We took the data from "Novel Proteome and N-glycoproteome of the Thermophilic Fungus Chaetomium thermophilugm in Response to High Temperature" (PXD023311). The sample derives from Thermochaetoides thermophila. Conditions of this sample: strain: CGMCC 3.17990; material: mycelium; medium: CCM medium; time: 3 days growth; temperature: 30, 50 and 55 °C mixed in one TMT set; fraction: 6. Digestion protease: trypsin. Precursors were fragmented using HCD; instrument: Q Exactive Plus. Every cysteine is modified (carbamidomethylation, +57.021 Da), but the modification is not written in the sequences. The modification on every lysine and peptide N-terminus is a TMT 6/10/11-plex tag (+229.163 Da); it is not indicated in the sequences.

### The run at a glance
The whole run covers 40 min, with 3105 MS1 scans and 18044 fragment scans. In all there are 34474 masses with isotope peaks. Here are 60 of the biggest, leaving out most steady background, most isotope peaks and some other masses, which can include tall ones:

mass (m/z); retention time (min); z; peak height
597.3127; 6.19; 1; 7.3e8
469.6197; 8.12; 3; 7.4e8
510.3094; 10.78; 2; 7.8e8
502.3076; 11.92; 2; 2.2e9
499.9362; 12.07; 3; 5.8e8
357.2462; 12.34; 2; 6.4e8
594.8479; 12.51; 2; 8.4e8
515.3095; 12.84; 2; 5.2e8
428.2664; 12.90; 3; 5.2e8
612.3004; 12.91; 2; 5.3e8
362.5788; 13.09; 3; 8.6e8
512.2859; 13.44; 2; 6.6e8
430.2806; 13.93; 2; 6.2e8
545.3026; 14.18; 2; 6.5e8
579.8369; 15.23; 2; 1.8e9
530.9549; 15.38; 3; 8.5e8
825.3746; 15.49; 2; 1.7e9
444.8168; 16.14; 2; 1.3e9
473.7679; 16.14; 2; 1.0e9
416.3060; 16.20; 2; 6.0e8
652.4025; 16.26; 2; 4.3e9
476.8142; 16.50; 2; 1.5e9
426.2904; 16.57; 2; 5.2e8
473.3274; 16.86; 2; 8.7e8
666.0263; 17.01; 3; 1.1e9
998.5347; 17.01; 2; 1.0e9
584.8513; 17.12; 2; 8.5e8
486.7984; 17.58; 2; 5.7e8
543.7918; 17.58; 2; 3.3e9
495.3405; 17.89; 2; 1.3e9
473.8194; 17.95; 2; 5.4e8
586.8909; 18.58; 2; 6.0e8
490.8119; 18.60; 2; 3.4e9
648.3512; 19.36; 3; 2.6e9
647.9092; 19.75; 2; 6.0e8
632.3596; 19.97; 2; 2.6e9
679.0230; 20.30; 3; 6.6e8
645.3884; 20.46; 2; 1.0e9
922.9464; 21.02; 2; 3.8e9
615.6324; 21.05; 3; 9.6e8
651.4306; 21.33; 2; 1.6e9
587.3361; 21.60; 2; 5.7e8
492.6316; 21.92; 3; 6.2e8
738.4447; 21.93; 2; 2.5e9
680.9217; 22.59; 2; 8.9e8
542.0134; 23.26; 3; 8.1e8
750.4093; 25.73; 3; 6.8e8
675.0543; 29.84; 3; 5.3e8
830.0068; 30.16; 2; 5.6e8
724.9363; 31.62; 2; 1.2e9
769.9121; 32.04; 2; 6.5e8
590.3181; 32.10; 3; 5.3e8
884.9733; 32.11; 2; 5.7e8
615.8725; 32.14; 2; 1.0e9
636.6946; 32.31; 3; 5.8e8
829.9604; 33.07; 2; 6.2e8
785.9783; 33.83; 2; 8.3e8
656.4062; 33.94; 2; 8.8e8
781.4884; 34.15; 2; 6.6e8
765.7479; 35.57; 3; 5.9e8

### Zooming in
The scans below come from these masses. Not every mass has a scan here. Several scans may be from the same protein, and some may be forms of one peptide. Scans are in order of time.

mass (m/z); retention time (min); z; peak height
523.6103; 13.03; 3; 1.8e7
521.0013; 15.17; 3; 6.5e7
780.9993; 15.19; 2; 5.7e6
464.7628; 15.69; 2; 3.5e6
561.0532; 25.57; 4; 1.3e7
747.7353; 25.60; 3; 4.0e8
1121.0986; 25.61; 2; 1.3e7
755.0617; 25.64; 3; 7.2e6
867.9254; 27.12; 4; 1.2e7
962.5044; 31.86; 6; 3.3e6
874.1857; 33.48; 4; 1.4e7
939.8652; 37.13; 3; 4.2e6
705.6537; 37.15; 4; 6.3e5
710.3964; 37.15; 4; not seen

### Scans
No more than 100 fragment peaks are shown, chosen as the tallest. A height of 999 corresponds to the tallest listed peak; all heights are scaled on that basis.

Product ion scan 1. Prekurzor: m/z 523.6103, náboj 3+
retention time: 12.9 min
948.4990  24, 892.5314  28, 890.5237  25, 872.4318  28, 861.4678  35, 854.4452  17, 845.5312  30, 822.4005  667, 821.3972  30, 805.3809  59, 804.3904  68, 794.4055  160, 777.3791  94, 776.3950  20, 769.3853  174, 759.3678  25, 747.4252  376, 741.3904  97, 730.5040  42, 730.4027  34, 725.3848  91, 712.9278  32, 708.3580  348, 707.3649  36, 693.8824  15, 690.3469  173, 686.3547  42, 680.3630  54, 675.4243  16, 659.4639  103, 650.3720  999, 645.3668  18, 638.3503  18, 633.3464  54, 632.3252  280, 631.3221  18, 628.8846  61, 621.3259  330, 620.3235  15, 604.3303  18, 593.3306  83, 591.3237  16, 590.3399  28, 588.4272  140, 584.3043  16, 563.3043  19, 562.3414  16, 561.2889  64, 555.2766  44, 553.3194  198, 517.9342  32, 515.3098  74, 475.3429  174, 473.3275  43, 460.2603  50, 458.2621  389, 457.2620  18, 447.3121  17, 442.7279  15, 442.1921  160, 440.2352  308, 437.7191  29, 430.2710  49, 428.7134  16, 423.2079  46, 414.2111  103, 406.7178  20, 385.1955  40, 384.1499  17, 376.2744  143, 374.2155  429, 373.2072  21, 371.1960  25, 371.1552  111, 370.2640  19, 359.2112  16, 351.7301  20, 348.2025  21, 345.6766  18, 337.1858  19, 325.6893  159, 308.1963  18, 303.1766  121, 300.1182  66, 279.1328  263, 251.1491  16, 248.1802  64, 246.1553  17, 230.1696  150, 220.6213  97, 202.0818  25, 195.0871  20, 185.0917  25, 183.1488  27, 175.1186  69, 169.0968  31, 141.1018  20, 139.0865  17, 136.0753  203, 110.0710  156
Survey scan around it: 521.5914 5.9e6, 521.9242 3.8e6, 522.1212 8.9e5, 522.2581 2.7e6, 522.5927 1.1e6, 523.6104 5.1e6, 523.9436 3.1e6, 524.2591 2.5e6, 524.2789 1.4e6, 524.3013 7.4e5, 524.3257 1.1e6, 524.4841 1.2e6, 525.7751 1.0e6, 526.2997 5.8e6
Candidates: {"PMYSNPPIHGAR": 0.99}
Source protein: Aspartate aminotransferase (CTHT_0000600, G0RYU4, Chaetomium thermophilum)
Assignments: 110.0710 imm H, 136.0753 imm Y, 175.1186 y1, 195.0871 int. HG, 202.0818 int. SN, 220.6213 y4(2+), 230.1696 whole tag, 246.1553 y2, 251.1491 int. IH, 303.1766 y3, 308.1963 int. PPI, 325.6893 y6(2+), 348.2025 int. PIH, 374.2155 y7(2+), 423.2079 y4-17, 430.2710 a2, 440.2352 y4, 458.2621 b2, 517.9342 precursor-17(3+), 553.3194 y5, 593.3306 a3, 621.3259 b3, 633.3464 y6-17, 650.3720 y6, 680.3630 a4, 690.3469 b4-18, 708.3580 b4, 730.4027 y7-17, 747.4252 y7, 794.4055 a5, 804.3904 b5-18, 805.3809 b5-17, 822.4005 b5, 861.4678 y8, 948.4990 y9

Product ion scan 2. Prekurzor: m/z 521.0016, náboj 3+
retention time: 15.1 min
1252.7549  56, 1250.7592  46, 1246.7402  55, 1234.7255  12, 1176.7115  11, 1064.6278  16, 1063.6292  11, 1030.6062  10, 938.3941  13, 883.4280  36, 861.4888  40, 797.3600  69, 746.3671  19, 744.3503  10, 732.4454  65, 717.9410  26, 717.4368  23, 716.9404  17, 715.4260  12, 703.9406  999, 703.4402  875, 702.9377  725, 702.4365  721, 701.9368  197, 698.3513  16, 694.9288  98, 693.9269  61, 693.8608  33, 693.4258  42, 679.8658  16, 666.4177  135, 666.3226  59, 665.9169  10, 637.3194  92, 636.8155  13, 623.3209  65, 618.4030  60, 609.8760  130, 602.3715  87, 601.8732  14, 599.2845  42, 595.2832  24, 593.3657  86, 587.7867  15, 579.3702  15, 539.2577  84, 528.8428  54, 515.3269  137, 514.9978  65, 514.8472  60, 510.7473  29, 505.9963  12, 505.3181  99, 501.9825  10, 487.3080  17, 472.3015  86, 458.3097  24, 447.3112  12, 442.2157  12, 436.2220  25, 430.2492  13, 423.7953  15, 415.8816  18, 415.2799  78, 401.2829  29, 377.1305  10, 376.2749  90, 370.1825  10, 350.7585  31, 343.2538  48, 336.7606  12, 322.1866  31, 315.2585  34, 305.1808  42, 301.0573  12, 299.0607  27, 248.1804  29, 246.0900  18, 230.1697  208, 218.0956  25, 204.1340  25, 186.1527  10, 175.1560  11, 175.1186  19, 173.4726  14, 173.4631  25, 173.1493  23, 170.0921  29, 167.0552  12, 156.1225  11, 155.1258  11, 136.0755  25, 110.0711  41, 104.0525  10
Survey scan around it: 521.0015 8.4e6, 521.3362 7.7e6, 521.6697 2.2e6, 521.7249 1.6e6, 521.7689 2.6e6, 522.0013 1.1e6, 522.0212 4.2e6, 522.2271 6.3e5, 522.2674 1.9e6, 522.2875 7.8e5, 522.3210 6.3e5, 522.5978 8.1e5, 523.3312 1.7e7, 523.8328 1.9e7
Candidates: {"IKENLEK": 0.50, "LKENLEK": 0.50}
The sequence fits with Ile and with Leu.
Source protein: Aspartate aminotransferase (CTHT_0000600, G0RYU4, Chaetomium thermophilum)
Assignments, taking the likeliest candidate: 230.1697 whole tag, 315.2585 a1, 343.2538 b1, 350.7585 b2(2+), 376.2749 y1, 415.2799 b3(2+), 472.3015 b4(2+), 487.3080 y2-18, 505.3181 y2, 514.9978 precursor-18(3+), 515.3269 precursor-17(3+), 528.8428 b5(2+), 593.3657 b6(2+), 609.8760 y6(2+), 618.4030 y3, 732.4454 y4, 861.4888 y5

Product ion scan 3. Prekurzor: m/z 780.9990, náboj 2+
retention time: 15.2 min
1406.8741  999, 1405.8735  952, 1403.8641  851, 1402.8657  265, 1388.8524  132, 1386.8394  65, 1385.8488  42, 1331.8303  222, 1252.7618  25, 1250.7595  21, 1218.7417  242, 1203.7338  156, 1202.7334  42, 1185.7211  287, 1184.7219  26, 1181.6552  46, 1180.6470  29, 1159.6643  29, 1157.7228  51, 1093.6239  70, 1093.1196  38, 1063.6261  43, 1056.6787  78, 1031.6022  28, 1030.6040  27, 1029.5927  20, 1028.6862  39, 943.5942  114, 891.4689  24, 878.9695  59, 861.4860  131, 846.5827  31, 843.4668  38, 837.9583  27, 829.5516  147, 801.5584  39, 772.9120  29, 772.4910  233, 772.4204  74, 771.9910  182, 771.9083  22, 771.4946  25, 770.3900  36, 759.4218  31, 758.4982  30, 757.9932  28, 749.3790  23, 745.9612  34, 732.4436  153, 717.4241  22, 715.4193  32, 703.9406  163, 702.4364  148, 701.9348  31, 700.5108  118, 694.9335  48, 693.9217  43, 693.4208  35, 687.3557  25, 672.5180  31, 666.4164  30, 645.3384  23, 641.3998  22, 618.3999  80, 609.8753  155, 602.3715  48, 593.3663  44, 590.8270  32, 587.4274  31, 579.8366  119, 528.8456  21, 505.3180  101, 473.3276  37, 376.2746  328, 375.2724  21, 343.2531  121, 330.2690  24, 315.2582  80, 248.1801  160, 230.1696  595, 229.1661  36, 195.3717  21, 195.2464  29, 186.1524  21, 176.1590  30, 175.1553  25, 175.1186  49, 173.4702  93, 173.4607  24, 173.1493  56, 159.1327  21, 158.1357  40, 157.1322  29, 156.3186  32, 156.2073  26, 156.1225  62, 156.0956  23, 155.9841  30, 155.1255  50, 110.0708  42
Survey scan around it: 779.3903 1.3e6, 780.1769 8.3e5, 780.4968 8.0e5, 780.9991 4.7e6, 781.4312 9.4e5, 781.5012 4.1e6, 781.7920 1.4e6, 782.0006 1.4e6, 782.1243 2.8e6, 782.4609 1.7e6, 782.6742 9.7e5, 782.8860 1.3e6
Candidates: {"IKENLEK": 0.50, "LKENLEK": 0.50}
The sequence fits with Ile and with Leu.
Source protein: Aspartate aminotransferase (CTHT_0000600, G0RYU4, Chaetomium thermophilum)
Assignments, taking the likeliest candidate: 230.1696 whole tag, 315.2582 a1, 343.2531 b1, 376.2746 y1, 505.3180 y2, 528.8456 b5(2+), 593.3663 b6(2+), 609.8753 y6(2+), 618.3999 y3, 672.5180 a2, 700.5108 b2, 715.4193 y4-17, 732.4436 y4, 771.9910 precursor-18(2+), 772.4910 precursor-17(2+), 801.5584 a3, 829.5516 b3, 843.4668 y5-18, 861.4860 y5, 943.5942 b4, 1028.6862 a5, 1056.6787 b5, 1157.7228 a6, 1185.7211 b6, 1218.7417 y6

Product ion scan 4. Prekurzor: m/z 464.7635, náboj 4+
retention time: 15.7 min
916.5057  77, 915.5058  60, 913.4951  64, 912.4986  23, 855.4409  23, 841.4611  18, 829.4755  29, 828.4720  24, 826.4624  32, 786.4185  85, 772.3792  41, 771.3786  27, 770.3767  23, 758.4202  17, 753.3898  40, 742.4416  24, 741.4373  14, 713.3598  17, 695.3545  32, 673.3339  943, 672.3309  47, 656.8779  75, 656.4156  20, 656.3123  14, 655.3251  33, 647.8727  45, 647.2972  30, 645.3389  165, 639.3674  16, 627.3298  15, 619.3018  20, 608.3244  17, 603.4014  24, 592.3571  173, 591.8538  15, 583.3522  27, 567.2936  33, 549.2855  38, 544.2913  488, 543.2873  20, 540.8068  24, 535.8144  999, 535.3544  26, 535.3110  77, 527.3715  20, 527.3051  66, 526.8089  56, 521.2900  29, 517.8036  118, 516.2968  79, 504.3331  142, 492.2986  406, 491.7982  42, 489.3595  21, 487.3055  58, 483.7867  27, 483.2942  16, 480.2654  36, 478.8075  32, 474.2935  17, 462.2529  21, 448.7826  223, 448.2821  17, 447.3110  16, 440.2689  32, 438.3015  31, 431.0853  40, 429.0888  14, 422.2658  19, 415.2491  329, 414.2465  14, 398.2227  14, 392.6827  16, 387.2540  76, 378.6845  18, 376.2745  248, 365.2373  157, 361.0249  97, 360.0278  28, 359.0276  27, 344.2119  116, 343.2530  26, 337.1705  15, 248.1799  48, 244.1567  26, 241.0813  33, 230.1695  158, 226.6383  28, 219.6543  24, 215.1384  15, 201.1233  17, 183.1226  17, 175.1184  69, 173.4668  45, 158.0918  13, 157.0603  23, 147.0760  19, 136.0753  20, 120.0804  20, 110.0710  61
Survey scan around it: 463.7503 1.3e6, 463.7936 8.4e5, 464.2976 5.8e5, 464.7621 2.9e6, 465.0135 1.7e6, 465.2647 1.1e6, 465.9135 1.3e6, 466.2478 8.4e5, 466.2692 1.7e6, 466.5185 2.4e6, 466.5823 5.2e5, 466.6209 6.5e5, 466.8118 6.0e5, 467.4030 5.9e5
Candidates: no reliable match

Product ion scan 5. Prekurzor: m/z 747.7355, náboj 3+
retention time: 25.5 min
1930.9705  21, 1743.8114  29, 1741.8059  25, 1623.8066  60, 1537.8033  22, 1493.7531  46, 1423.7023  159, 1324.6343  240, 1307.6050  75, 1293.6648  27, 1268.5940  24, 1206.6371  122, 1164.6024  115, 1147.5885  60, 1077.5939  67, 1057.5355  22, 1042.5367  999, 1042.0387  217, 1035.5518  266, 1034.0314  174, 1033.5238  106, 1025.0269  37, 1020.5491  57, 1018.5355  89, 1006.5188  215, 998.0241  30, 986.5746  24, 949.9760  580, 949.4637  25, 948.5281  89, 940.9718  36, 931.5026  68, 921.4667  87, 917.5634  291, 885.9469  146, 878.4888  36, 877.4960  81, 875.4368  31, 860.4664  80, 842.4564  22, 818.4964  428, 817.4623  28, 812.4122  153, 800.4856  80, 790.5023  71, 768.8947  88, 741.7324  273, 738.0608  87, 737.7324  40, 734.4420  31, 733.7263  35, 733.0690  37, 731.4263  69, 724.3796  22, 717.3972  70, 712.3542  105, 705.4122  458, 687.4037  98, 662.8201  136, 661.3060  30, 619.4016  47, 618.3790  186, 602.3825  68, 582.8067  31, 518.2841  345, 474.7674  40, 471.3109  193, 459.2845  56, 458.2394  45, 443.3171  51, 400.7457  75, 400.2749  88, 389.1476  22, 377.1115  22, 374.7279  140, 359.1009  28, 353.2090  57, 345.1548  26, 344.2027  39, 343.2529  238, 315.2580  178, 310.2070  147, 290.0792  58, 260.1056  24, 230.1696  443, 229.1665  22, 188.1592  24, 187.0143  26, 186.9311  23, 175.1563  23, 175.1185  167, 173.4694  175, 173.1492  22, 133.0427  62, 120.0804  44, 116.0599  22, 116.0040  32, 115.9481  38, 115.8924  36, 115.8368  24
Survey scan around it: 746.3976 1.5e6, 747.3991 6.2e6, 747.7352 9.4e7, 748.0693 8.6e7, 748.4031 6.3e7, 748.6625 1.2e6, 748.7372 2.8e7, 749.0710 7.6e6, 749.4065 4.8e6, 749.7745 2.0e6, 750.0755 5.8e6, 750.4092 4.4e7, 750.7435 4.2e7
Candidates: {"IGAFSIVCESAEESKR": 0.99}
Source protein: Aspartate aminotransferase (CTHT_0000600, G0RYU4, Chaetomium thermophilum)
Assignments: 120.0804 imm F, 133.0427 imm C(cam), 175.1185 y1, 230.1696 whole tag, 260.1056 int. VC, 290.0792 int. CE, 310.2070 y3(2+), 315.2580 a1, 343.2529 b1, 359.1009 int. CES-18, 374.7279 y4(2+), 377.1115 int. CES, 389.1476 int. VCE, 400.2749 b2, 443.3171 a3, 471.3109 b3, 474.7674 y6(2+), 518.2841 y7(2+), 582.8067 y8(2+), 602.3825 y3-17, 618.3790 b4, 619.4016 y3, 662.8201 y9(2+), 687.4037 b5-18, 705.4122 b5, 712.3542 y10(2+), 731.4263 y4-17, 741.7324 precursor-18(3+), 768.8947 y11(2+), 790.5023 a6, 800.4856 b6-18, 812.4122 y12(2+), 818.4964 b6, 860.4664 y5-17, 877.4960 y5, 885.9469 y13(2+), 917.5634 b7, 921.4667 y14(2+), 931.5026 y6-17, 940.9718 y15-18(2+), 948.5281 y6, 949.9760 y15(2+), 1018.5355 y7-17, 1035.5518 y7, 1077.5939 b8, 1164.6024 y8, 1206.6371 b9, 1293.6648 b10, 1307.6050 y9-17, 1324.6343 y9, 1423.7023 y10, 1493.7531 b12, 1623.8066 y12

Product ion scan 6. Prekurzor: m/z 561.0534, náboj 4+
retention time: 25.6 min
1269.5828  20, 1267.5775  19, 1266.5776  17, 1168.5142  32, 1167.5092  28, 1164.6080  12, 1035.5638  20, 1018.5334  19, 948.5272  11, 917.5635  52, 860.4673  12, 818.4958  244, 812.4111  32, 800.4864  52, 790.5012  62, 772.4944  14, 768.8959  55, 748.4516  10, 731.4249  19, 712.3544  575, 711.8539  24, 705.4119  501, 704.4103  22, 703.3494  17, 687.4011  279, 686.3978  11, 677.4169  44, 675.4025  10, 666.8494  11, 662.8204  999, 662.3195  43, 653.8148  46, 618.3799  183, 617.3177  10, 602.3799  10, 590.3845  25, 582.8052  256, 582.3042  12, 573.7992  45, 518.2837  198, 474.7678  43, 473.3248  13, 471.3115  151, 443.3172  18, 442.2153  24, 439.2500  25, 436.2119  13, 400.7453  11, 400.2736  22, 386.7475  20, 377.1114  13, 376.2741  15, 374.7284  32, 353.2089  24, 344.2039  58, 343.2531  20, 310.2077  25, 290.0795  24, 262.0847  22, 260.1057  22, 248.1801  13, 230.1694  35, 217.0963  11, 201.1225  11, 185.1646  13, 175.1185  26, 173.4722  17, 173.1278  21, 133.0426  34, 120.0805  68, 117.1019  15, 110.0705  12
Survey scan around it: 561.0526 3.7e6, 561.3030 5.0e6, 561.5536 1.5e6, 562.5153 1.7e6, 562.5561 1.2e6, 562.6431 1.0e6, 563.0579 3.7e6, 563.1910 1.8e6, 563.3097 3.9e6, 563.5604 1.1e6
The same neutral mass as scan 5, at another charge and at about the same time. Recurring here: that scan's y7, y7(2+), y8, y8(2+), y9(2+), y10(2+), y11(2+) and y12(2+).
Candidates: {"IGAFSIVCESAEESKR": 0.99}
Source protein: Aspartate aminotransferase (CTHT_0000600, G0RYU4, Chaetomium thermophilum)
Assignments: 120.0805 imm F, 133.0426 imm C(cam), 173.1278 int. SI-28, 175.1185 y1, 201.1225 int. SI, 230.1694 whole tag, 260.1057 int. VC, 262.0847 int. CE-28, 290.0795 int. CE, 310.2077 y3(2+), 343.2531 b1, 374.7284 y4(2+), 377.1114 int. CES, 400.2736 b2, 439.2500 y5(2+), 442.2153 y9(3+), 443.3172 a3, 471.3115 b3, 474.7678 y6(2+), 518.2837 y7(2+), 573.7992 y8-18(2+), 582.8052 y8(2+), 590.3845 a4, 602.3799 y3-17, 618.3799 b4, 653.8148 y9-18(2+), 662.8204 y9(2+), 677.4169 a5, 687.4011 b5-18, 703.3494 y10-18(2+), 705.4119 b5, 712.3544 y10(2+), 731.4249 y4-17, 748.4516 y4, 768.8959 y11(2+), 790.5012 a6, 800.4864 b6-18, 812.4111 y12(2+), 818.4958 b6, 860.4673 y5-17, 917.5635 b7, 948.5272 y6, 1018.5334 y7-17, 1035.5638 y7, 1164.6080 y8

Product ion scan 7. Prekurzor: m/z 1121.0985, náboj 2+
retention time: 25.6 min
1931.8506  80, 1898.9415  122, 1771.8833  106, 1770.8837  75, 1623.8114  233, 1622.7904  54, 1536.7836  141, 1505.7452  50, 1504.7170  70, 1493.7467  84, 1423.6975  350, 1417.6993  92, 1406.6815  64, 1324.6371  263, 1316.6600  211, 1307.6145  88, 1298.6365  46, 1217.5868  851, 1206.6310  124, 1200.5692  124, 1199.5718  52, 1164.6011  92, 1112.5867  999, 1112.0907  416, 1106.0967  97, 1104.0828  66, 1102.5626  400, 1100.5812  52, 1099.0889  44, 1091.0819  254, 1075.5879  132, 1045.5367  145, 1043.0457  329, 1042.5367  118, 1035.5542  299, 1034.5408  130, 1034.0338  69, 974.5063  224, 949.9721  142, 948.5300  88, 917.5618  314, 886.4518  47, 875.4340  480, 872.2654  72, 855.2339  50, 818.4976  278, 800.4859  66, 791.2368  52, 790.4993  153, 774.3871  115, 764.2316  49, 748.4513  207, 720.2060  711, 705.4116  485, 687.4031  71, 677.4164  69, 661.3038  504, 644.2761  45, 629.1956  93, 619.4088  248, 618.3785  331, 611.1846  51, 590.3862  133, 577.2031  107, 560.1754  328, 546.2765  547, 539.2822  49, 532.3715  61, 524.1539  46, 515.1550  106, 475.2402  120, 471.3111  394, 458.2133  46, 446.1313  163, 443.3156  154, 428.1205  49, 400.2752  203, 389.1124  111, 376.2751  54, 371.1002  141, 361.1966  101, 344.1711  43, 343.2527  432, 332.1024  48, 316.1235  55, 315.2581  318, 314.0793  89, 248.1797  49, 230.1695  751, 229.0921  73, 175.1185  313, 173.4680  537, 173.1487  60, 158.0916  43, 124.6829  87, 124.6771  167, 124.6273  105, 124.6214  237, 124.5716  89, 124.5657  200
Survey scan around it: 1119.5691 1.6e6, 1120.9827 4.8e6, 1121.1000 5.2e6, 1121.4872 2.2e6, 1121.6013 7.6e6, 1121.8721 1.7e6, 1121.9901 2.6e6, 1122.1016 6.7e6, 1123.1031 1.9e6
Same neutral mass as scan 6, in a different charge state and at about the same time. Shared peaks include scan 6's b5, b6, b7, y1, y4, y6, y7 and y8.
Candidates: {"IGAFSIVCESAEESKR": 0.99}
Source protein: Aspartate aminotransferase (CTHT_0000600, G0RYU4, Chaetomium thermophilum)
Assignments: 158.0916 y1-17, 175.1185 y1, 230.1695 whole tag, 315.2581 a1, 343.2527 b1, 400.2752 b2, 443.3156 a3, 471.3111 b3, 532.3715 y2, 590.3862 a4, 618.3785 b4, 619.4088 y3, 677.4164 a5, 687.4031 b5-18, 705.4116 b5, 748.4513 y4, 790.4993 a6, 800.4859 b6-18, 818.4976 b6, 917.5618 b7, 948.5300 y6, 949.9721 y15(2+), 1034.0338 b15(2+), 1034.5408 b15(2+) M+1, 1035.5542 y7, 1112.0907 precursor-18(2+), 1112.5867 precursor-17(2+), 1164.6011 y8, 1206.6310 b9, 1307.6145 y9-17, 1324.6371 y9, 1406.6815 y10-17, 1423.6975 y10, 1493.7467 b12, 1536.7836 y11, 1622.7904 b13, 1623.8114 y12, 1770.8837 y13, 1771.8833 y13 M+1, 1898.9415 y15

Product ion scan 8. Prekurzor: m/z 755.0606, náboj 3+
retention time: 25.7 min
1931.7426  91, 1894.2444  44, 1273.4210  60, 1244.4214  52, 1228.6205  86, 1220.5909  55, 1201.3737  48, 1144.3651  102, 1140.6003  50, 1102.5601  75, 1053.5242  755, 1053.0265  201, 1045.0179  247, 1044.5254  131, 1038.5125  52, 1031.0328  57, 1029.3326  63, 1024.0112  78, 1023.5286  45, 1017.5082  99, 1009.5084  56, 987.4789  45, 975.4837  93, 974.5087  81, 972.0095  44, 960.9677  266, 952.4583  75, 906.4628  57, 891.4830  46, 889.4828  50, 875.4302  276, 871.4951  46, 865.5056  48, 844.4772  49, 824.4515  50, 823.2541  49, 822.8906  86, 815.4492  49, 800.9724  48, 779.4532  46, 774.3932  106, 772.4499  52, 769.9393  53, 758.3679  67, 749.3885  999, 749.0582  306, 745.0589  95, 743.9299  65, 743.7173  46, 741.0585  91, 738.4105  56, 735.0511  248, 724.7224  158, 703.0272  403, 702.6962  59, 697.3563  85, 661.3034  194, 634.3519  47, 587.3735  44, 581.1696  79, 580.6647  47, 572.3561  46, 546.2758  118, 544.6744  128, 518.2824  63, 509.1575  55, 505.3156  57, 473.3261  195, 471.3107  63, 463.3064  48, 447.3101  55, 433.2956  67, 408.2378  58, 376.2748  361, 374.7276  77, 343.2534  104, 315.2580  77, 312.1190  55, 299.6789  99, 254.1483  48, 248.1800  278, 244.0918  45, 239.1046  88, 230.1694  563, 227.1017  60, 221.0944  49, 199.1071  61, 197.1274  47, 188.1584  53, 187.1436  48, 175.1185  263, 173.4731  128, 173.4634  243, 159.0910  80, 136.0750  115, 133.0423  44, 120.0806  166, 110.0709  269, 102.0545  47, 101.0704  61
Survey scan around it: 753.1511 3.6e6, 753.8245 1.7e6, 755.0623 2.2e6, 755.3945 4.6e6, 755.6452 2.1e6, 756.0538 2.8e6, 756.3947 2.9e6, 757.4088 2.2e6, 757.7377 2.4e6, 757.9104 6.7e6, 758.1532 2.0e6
Candidates: unassigned

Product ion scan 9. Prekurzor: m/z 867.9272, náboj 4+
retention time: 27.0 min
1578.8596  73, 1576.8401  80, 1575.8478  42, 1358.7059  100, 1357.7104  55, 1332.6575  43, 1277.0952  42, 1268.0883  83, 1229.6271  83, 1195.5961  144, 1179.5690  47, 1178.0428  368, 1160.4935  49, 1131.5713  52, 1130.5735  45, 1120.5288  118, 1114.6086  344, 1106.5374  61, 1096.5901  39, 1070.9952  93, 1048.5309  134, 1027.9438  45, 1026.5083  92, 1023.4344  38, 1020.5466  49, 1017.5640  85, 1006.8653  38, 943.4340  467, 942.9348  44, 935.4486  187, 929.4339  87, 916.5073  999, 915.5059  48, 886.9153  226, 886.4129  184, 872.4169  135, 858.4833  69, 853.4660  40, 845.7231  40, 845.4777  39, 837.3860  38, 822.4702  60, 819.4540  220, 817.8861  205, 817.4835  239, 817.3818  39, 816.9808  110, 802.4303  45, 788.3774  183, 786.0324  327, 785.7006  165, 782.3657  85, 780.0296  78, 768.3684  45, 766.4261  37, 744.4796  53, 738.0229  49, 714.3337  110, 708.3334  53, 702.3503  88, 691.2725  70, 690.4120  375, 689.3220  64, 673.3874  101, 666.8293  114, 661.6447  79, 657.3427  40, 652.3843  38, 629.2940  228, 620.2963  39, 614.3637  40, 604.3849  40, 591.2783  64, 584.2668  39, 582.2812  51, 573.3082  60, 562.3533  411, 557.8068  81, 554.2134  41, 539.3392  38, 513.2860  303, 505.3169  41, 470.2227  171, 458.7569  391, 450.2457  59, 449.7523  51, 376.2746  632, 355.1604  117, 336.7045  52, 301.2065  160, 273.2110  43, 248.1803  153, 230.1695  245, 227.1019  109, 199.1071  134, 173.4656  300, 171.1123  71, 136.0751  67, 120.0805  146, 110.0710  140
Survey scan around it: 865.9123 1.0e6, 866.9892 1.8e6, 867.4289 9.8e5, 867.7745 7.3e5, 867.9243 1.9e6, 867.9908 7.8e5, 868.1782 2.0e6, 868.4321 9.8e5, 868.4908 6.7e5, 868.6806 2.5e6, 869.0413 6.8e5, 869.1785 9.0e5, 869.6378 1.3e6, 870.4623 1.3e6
Candidates: {"APN[Deamidated]GSMFLFHACAHNPTGVDPTPEQWK": 0.98}
Source protein: Aspartate aminotransferase (CTHT_0000600, G0RYU4, Chaetomium thermophilum)
Assignments: 110.0710 imm H, 120.0805 imm F, 171.1123 int. PT-28, 199.1071 int. PT, 227.1019 int. PE, 230.1695 whole tag, 273.2110 a1, 301.2065 b1, 355.1604 int. PEQ, 376.2746 y1, 449.7523 y5-18(2+), 450.2457 y5-17(2+), 458.7569 y5(2+), 470.2227 int. PTGVD, 513.2860 b3, 557.8068 y7(2+), 562.3533 y2, 591.2783 b14(3+), 629.2940 b15(3+), 657.3427 b5, 661.6447 b16(3+), 666.8293 b10(2+), 673.3874 y3-17, 690.4120 y3, 702.3503 b11(2+), 714.3337 b18(3+), 782.3657 b12(2+), 785.7006 b20(3+), 786.0324 b20(3+) M+1, 788.3774 b6, 802.4303 y4-17, 817.8861 b13(2+), 819.4540 y4, 886.4129 b14(2+), 886.9153 b14(2+) M+1, 916.5073 y5, 935.4486 b7, 943.4340 b15(2+), 1048.5309 b8, 1070.9952 b18(2+), 1096.5901 y7-18, 1114.6086 y7, 1120.5288 b19(2+), 1178.0428 b20(2+), 1195.5961 b9, 1229.6271 y8, 1268.0883 b22-18(2+), 1277.0952 b22(2+), 1332.6575 b10

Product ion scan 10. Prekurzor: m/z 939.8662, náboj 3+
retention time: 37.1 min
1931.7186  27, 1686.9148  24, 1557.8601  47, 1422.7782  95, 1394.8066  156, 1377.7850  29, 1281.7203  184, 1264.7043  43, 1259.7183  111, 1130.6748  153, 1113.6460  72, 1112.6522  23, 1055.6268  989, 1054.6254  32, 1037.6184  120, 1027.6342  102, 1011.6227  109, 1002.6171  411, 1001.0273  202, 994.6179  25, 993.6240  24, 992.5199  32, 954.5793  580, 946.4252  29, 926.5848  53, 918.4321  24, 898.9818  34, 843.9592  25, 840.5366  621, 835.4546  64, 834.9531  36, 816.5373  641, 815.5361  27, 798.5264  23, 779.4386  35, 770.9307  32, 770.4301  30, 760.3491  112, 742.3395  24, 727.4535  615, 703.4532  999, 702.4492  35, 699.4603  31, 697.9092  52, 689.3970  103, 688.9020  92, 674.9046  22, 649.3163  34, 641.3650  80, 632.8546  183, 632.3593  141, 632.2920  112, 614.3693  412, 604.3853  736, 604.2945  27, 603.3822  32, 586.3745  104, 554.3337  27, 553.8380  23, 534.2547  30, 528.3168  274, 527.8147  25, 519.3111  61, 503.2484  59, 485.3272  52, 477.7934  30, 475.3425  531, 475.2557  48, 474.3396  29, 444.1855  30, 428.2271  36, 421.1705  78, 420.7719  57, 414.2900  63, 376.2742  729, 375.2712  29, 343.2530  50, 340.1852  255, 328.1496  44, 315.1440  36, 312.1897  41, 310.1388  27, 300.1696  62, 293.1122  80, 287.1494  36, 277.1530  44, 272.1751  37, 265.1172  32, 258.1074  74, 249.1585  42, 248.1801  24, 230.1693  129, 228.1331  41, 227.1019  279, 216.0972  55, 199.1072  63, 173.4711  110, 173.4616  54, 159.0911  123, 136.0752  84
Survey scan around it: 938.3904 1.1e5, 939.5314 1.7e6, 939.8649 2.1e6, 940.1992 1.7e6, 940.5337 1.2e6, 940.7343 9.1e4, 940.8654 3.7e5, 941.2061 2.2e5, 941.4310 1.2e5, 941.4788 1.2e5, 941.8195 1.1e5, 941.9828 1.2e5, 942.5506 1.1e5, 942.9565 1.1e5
Candidates: {"IAAEILNTPELYEQWLVEVK via the M+1 peak": 0.99}
Source protein: Aspartate aminotransferase (CTHT_0000600, G0RYU4, Chaetomium thermophilum)
Assignments: 136.0752 imm Y, 159.0911 imm W, 199.1072 int. TP, 216.0972 int. NT, 227.1019 int. PE, 228.1331 int. LN, 230.1693 whole tag, 249.1585 int. LY-28, 258.1074 int. EQ, 265.1172 int. YE-28, 272.1751 int. WL-28, 277.1530 int. LY, 287.1494 int. QW-28, 293.1122 int. YE, 300.1696 int. WL, 310.1388 int. TPE-18, 315.1440 int. QW, 328.1496 int. TPE, 340.1852 int. PEL, 343.2530 b1, 376.2742 y1, 414.2900 b2, 421.1705 int. YEQ, 428.2271 int. QWL, 444.1855 int. EQW, 475.3425 y2, 485.3272 b3, 503.2484 int. PELY, 534.2547 int. LYEQ, 586.3745 y3-18, 604.3853 y3, 614.3693 b4, 632.2920 int. PELYE, 699.4603 a5, 703.4532 y4, 727.4535 b5, 760.3491 int. PELYEQ, 798.5264 y5-18, 816.5373 y5, 840.5366 b6, 926.5848 a7, 954.5793 b7, 1002.6171 y6, 1027.6342 a8, 1037.6184 b8-18, 1055.6268 b8, 1113.6460 y7-17, 1130.6748 y7, 1259.7183 y8, 1264.7043 b10-17, 1281.7203 b10, 1377.7850 b11-17, 1394.8066 b11, 1422.7782 y9, 1557.8601 b12, 1686.9148 b13

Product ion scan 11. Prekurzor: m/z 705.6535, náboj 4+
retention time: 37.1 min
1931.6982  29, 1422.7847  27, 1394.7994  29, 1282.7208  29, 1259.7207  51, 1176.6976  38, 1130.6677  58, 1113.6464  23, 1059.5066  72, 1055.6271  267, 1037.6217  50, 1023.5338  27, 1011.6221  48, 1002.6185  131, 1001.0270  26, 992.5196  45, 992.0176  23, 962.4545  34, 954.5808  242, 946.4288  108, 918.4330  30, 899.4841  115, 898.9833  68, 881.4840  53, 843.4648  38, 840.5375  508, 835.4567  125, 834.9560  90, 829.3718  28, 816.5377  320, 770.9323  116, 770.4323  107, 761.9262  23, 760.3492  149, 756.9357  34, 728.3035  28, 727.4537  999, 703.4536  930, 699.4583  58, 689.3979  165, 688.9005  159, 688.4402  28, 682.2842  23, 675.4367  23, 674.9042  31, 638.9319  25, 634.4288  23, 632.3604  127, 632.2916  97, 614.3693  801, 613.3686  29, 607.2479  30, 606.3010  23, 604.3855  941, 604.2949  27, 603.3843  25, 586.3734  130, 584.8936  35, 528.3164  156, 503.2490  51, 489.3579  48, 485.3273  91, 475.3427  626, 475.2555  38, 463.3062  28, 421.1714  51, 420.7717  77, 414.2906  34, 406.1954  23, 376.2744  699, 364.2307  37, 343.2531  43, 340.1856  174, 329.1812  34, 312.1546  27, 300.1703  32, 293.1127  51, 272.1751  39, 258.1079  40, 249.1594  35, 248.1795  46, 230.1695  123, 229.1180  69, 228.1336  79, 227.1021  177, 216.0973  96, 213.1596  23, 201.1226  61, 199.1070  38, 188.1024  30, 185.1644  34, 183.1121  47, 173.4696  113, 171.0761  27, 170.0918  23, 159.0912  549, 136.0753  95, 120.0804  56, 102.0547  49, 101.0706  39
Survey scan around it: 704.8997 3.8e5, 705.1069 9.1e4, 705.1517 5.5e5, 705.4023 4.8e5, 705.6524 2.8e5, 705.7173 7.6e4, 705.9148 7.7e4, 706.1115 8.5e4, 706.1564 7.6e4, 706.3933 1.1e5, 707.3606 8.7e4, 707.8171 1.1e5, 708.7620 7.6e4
Candidates: {"IAAEILNTPELYEQWLVEVK via the M+3 peak": 0.99}
Source protein: Aspartate aminotransferase (CTHT_0000600, G0RYU4, Chaetomium thermophilum)
Assignments: 101.0706 imm Q, 102.0547 imm E, 136.0753 imm Y, 159.0912 imm W, 185.1644 int. LV-28, 188.1024 int. NT-28, 199.1070 int. TP, 201.1226 int. VE-28, 213.1596 int. LV, 216.0973 int. NT, 227.1021 int. PE, 228.1336 int. LN, 229.1180 int. VE, 230.1695 whole tag, 258.1079 int. EQ, 272.1751 int. WL-28, 293.1127 int. YE, 300.1703 int. WL, 329.1812 int. LNT, 340.1856 int. PEL, 343.2531 b1, 376.2744 y1, 406.1954 int. ELY, 414.2906 b2, 421.1714 int. YEQ, 475.3427 y2, 485.3273 b3, 503.2490 int. PELY, 586.3734 y3-18, 604.3855 y3, 607.2479 int. YEQW, 614.3693 b4, 632.2916 int. PELYE, 699.4583 a5, 703.4536 y4, 727.4537 b5, 760.3492 int. PELYEQ, 816.5377 y5, 840.5375 b6, 881.4840 y12(2+), 954.5808 b7, 1002.6185 y6, 1037.6217 b8-18, 1055.6271 b8, 1113.6464 y7-17, 1130.6677 y7, 1259.7207 y8, 1394.7994 b11, 1422.7847 y9

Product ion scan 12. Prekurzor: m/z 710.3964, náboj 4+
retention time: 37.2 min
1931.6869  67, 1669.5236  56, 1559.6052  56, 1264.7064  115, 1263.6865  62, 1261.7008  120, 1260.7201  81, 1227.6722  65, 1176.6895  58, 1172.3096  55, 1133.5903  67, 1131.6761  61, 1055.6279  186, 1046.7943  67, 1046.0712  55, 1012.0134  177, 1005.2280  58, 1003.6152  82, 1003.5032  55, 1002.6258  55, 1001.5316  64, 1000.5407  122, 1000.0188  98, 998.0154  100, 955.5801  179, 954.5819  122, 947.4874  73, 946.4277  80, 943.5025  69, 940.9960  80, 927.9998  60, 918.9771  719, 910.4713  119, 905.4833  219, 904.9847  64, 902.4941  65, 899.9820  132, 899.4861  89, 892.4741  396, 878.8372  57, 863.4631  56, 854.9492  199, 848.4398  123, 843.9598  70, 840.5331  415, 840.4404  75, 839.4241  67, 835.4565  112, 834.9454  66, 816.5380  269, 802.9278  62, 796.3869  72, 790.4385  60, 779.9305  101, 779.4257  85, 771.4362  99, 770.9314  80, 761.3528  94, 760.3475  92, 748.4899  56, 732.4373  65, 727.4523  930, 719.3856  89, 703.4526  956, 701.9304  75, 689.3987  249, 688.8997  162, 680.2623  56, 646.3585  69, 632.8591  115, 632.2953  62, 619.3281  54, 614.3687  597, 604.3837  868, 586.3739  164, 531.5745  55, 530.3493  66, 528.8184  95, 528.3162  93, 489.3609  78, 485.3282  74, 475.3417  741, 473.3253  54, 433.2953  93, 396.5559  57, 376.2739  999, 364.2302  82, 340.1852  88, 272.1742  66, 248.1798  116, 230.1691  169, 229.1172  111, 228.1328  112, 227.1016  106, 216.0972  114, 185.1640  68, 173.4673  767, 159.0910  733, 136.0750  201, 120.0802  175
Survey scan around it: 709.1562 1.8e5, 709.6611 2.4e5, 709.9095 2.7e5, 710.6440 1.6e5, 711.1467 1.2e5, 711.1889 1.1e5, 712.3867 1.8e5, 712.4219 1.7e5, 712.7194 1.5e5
Candidates: {"IAAEILNTPELYEQWLVEVK, carrying a sodium ion in place of a proton (+21.982 Da) at an undetermined site": 0.90}
Source protein: Aspartate aminotransferase (CTHT_0000600, G0RYU4, Chaetomium thermophilum)
Assignments: 136.0750 imm Y, 159.0910 imm W, 216.0972 int. NT, 227.1016 int. PE, 228.1328 int. LN, 229.1172 int. VE, 230.1691 whole tag, 340.1852 int. PEL, 376.2739 y1, 475.3417 y2, 485.3282 b3, 586.3739 y3-18, 604.3837 y3, 614.3687 b4, 703.4526 y4, 727.4523 b5, 779.4257 y10(2+), 779.9305 y10(2+) M+1, 816.5380 y5, 834.9454 y11-18(2+), 840.5331 b6, 892.4741 y12(2+), 954.5819 b7, 1000.0188 y14(2+), 1002.6258 y6, 1055.6279 b8, 1263.6865 y8-18, 1264.7064 b10-17

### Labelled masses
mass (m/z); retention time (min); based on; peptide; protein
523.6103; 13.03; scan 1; PMYSNPPIHGAR; Aspartate aminotransferase (G0RYU4)
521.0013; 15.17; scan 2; IKENLEK (I or L uncertain); Aspartate aminotransferase (G0RYU4)
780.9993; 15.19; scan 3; IKENLEK (I or L uncertain); Aspartate aminotransferase (G0RYU4)
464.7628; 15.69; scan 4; unlabelled; -
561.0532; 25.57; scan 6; IGAFSIVCESAEESKR; Aspartate aminotransferase (G0RYU4)
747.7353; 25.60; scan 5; IGAFSIVCESAEESKR; Aspartate aminotransferase (G0RYU4)
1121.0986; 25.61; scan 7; IGAFSIVCESAEESKR; Aspartate aminotransferase (G0RYU4)
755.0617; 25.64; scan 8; unlabelled; -
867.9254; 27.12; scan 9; APN[Deamidated]GSMFLFHACAHNPTGVDPTPEQWK; Aspartate aminotransferase (G0RYU4)
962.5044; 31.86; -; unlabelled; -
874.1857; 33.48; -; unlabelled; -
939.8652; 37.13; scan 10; IAAEILNTPELYEQWLVEVK via the M+1 peak; Aspartate aminotransferase (G0RYU4)
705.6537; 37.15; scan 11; IAAEILNTPELYEQWLVEVK via the M+3 peak; Aspartate aminotransferase (G0RYU4)
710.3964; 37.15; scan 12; IAAEILNTPELYEQWLVEVK with a sodium ion in place of a proton (+21.982 Da) (unlocalised); Aspartate aminotransferase (G0RYU4)

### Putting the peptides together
- Scans 1, 2, 3, 5, 6, 7, 9, 10, 11 and 12: 5 peptides of Aspartate aminotransferase (CTHT_0000600, G0RYU4, Chaetomium thermophilum). These scans cover residues 192-218, 279-294, 305-336 and 349-355 of its 421 residues.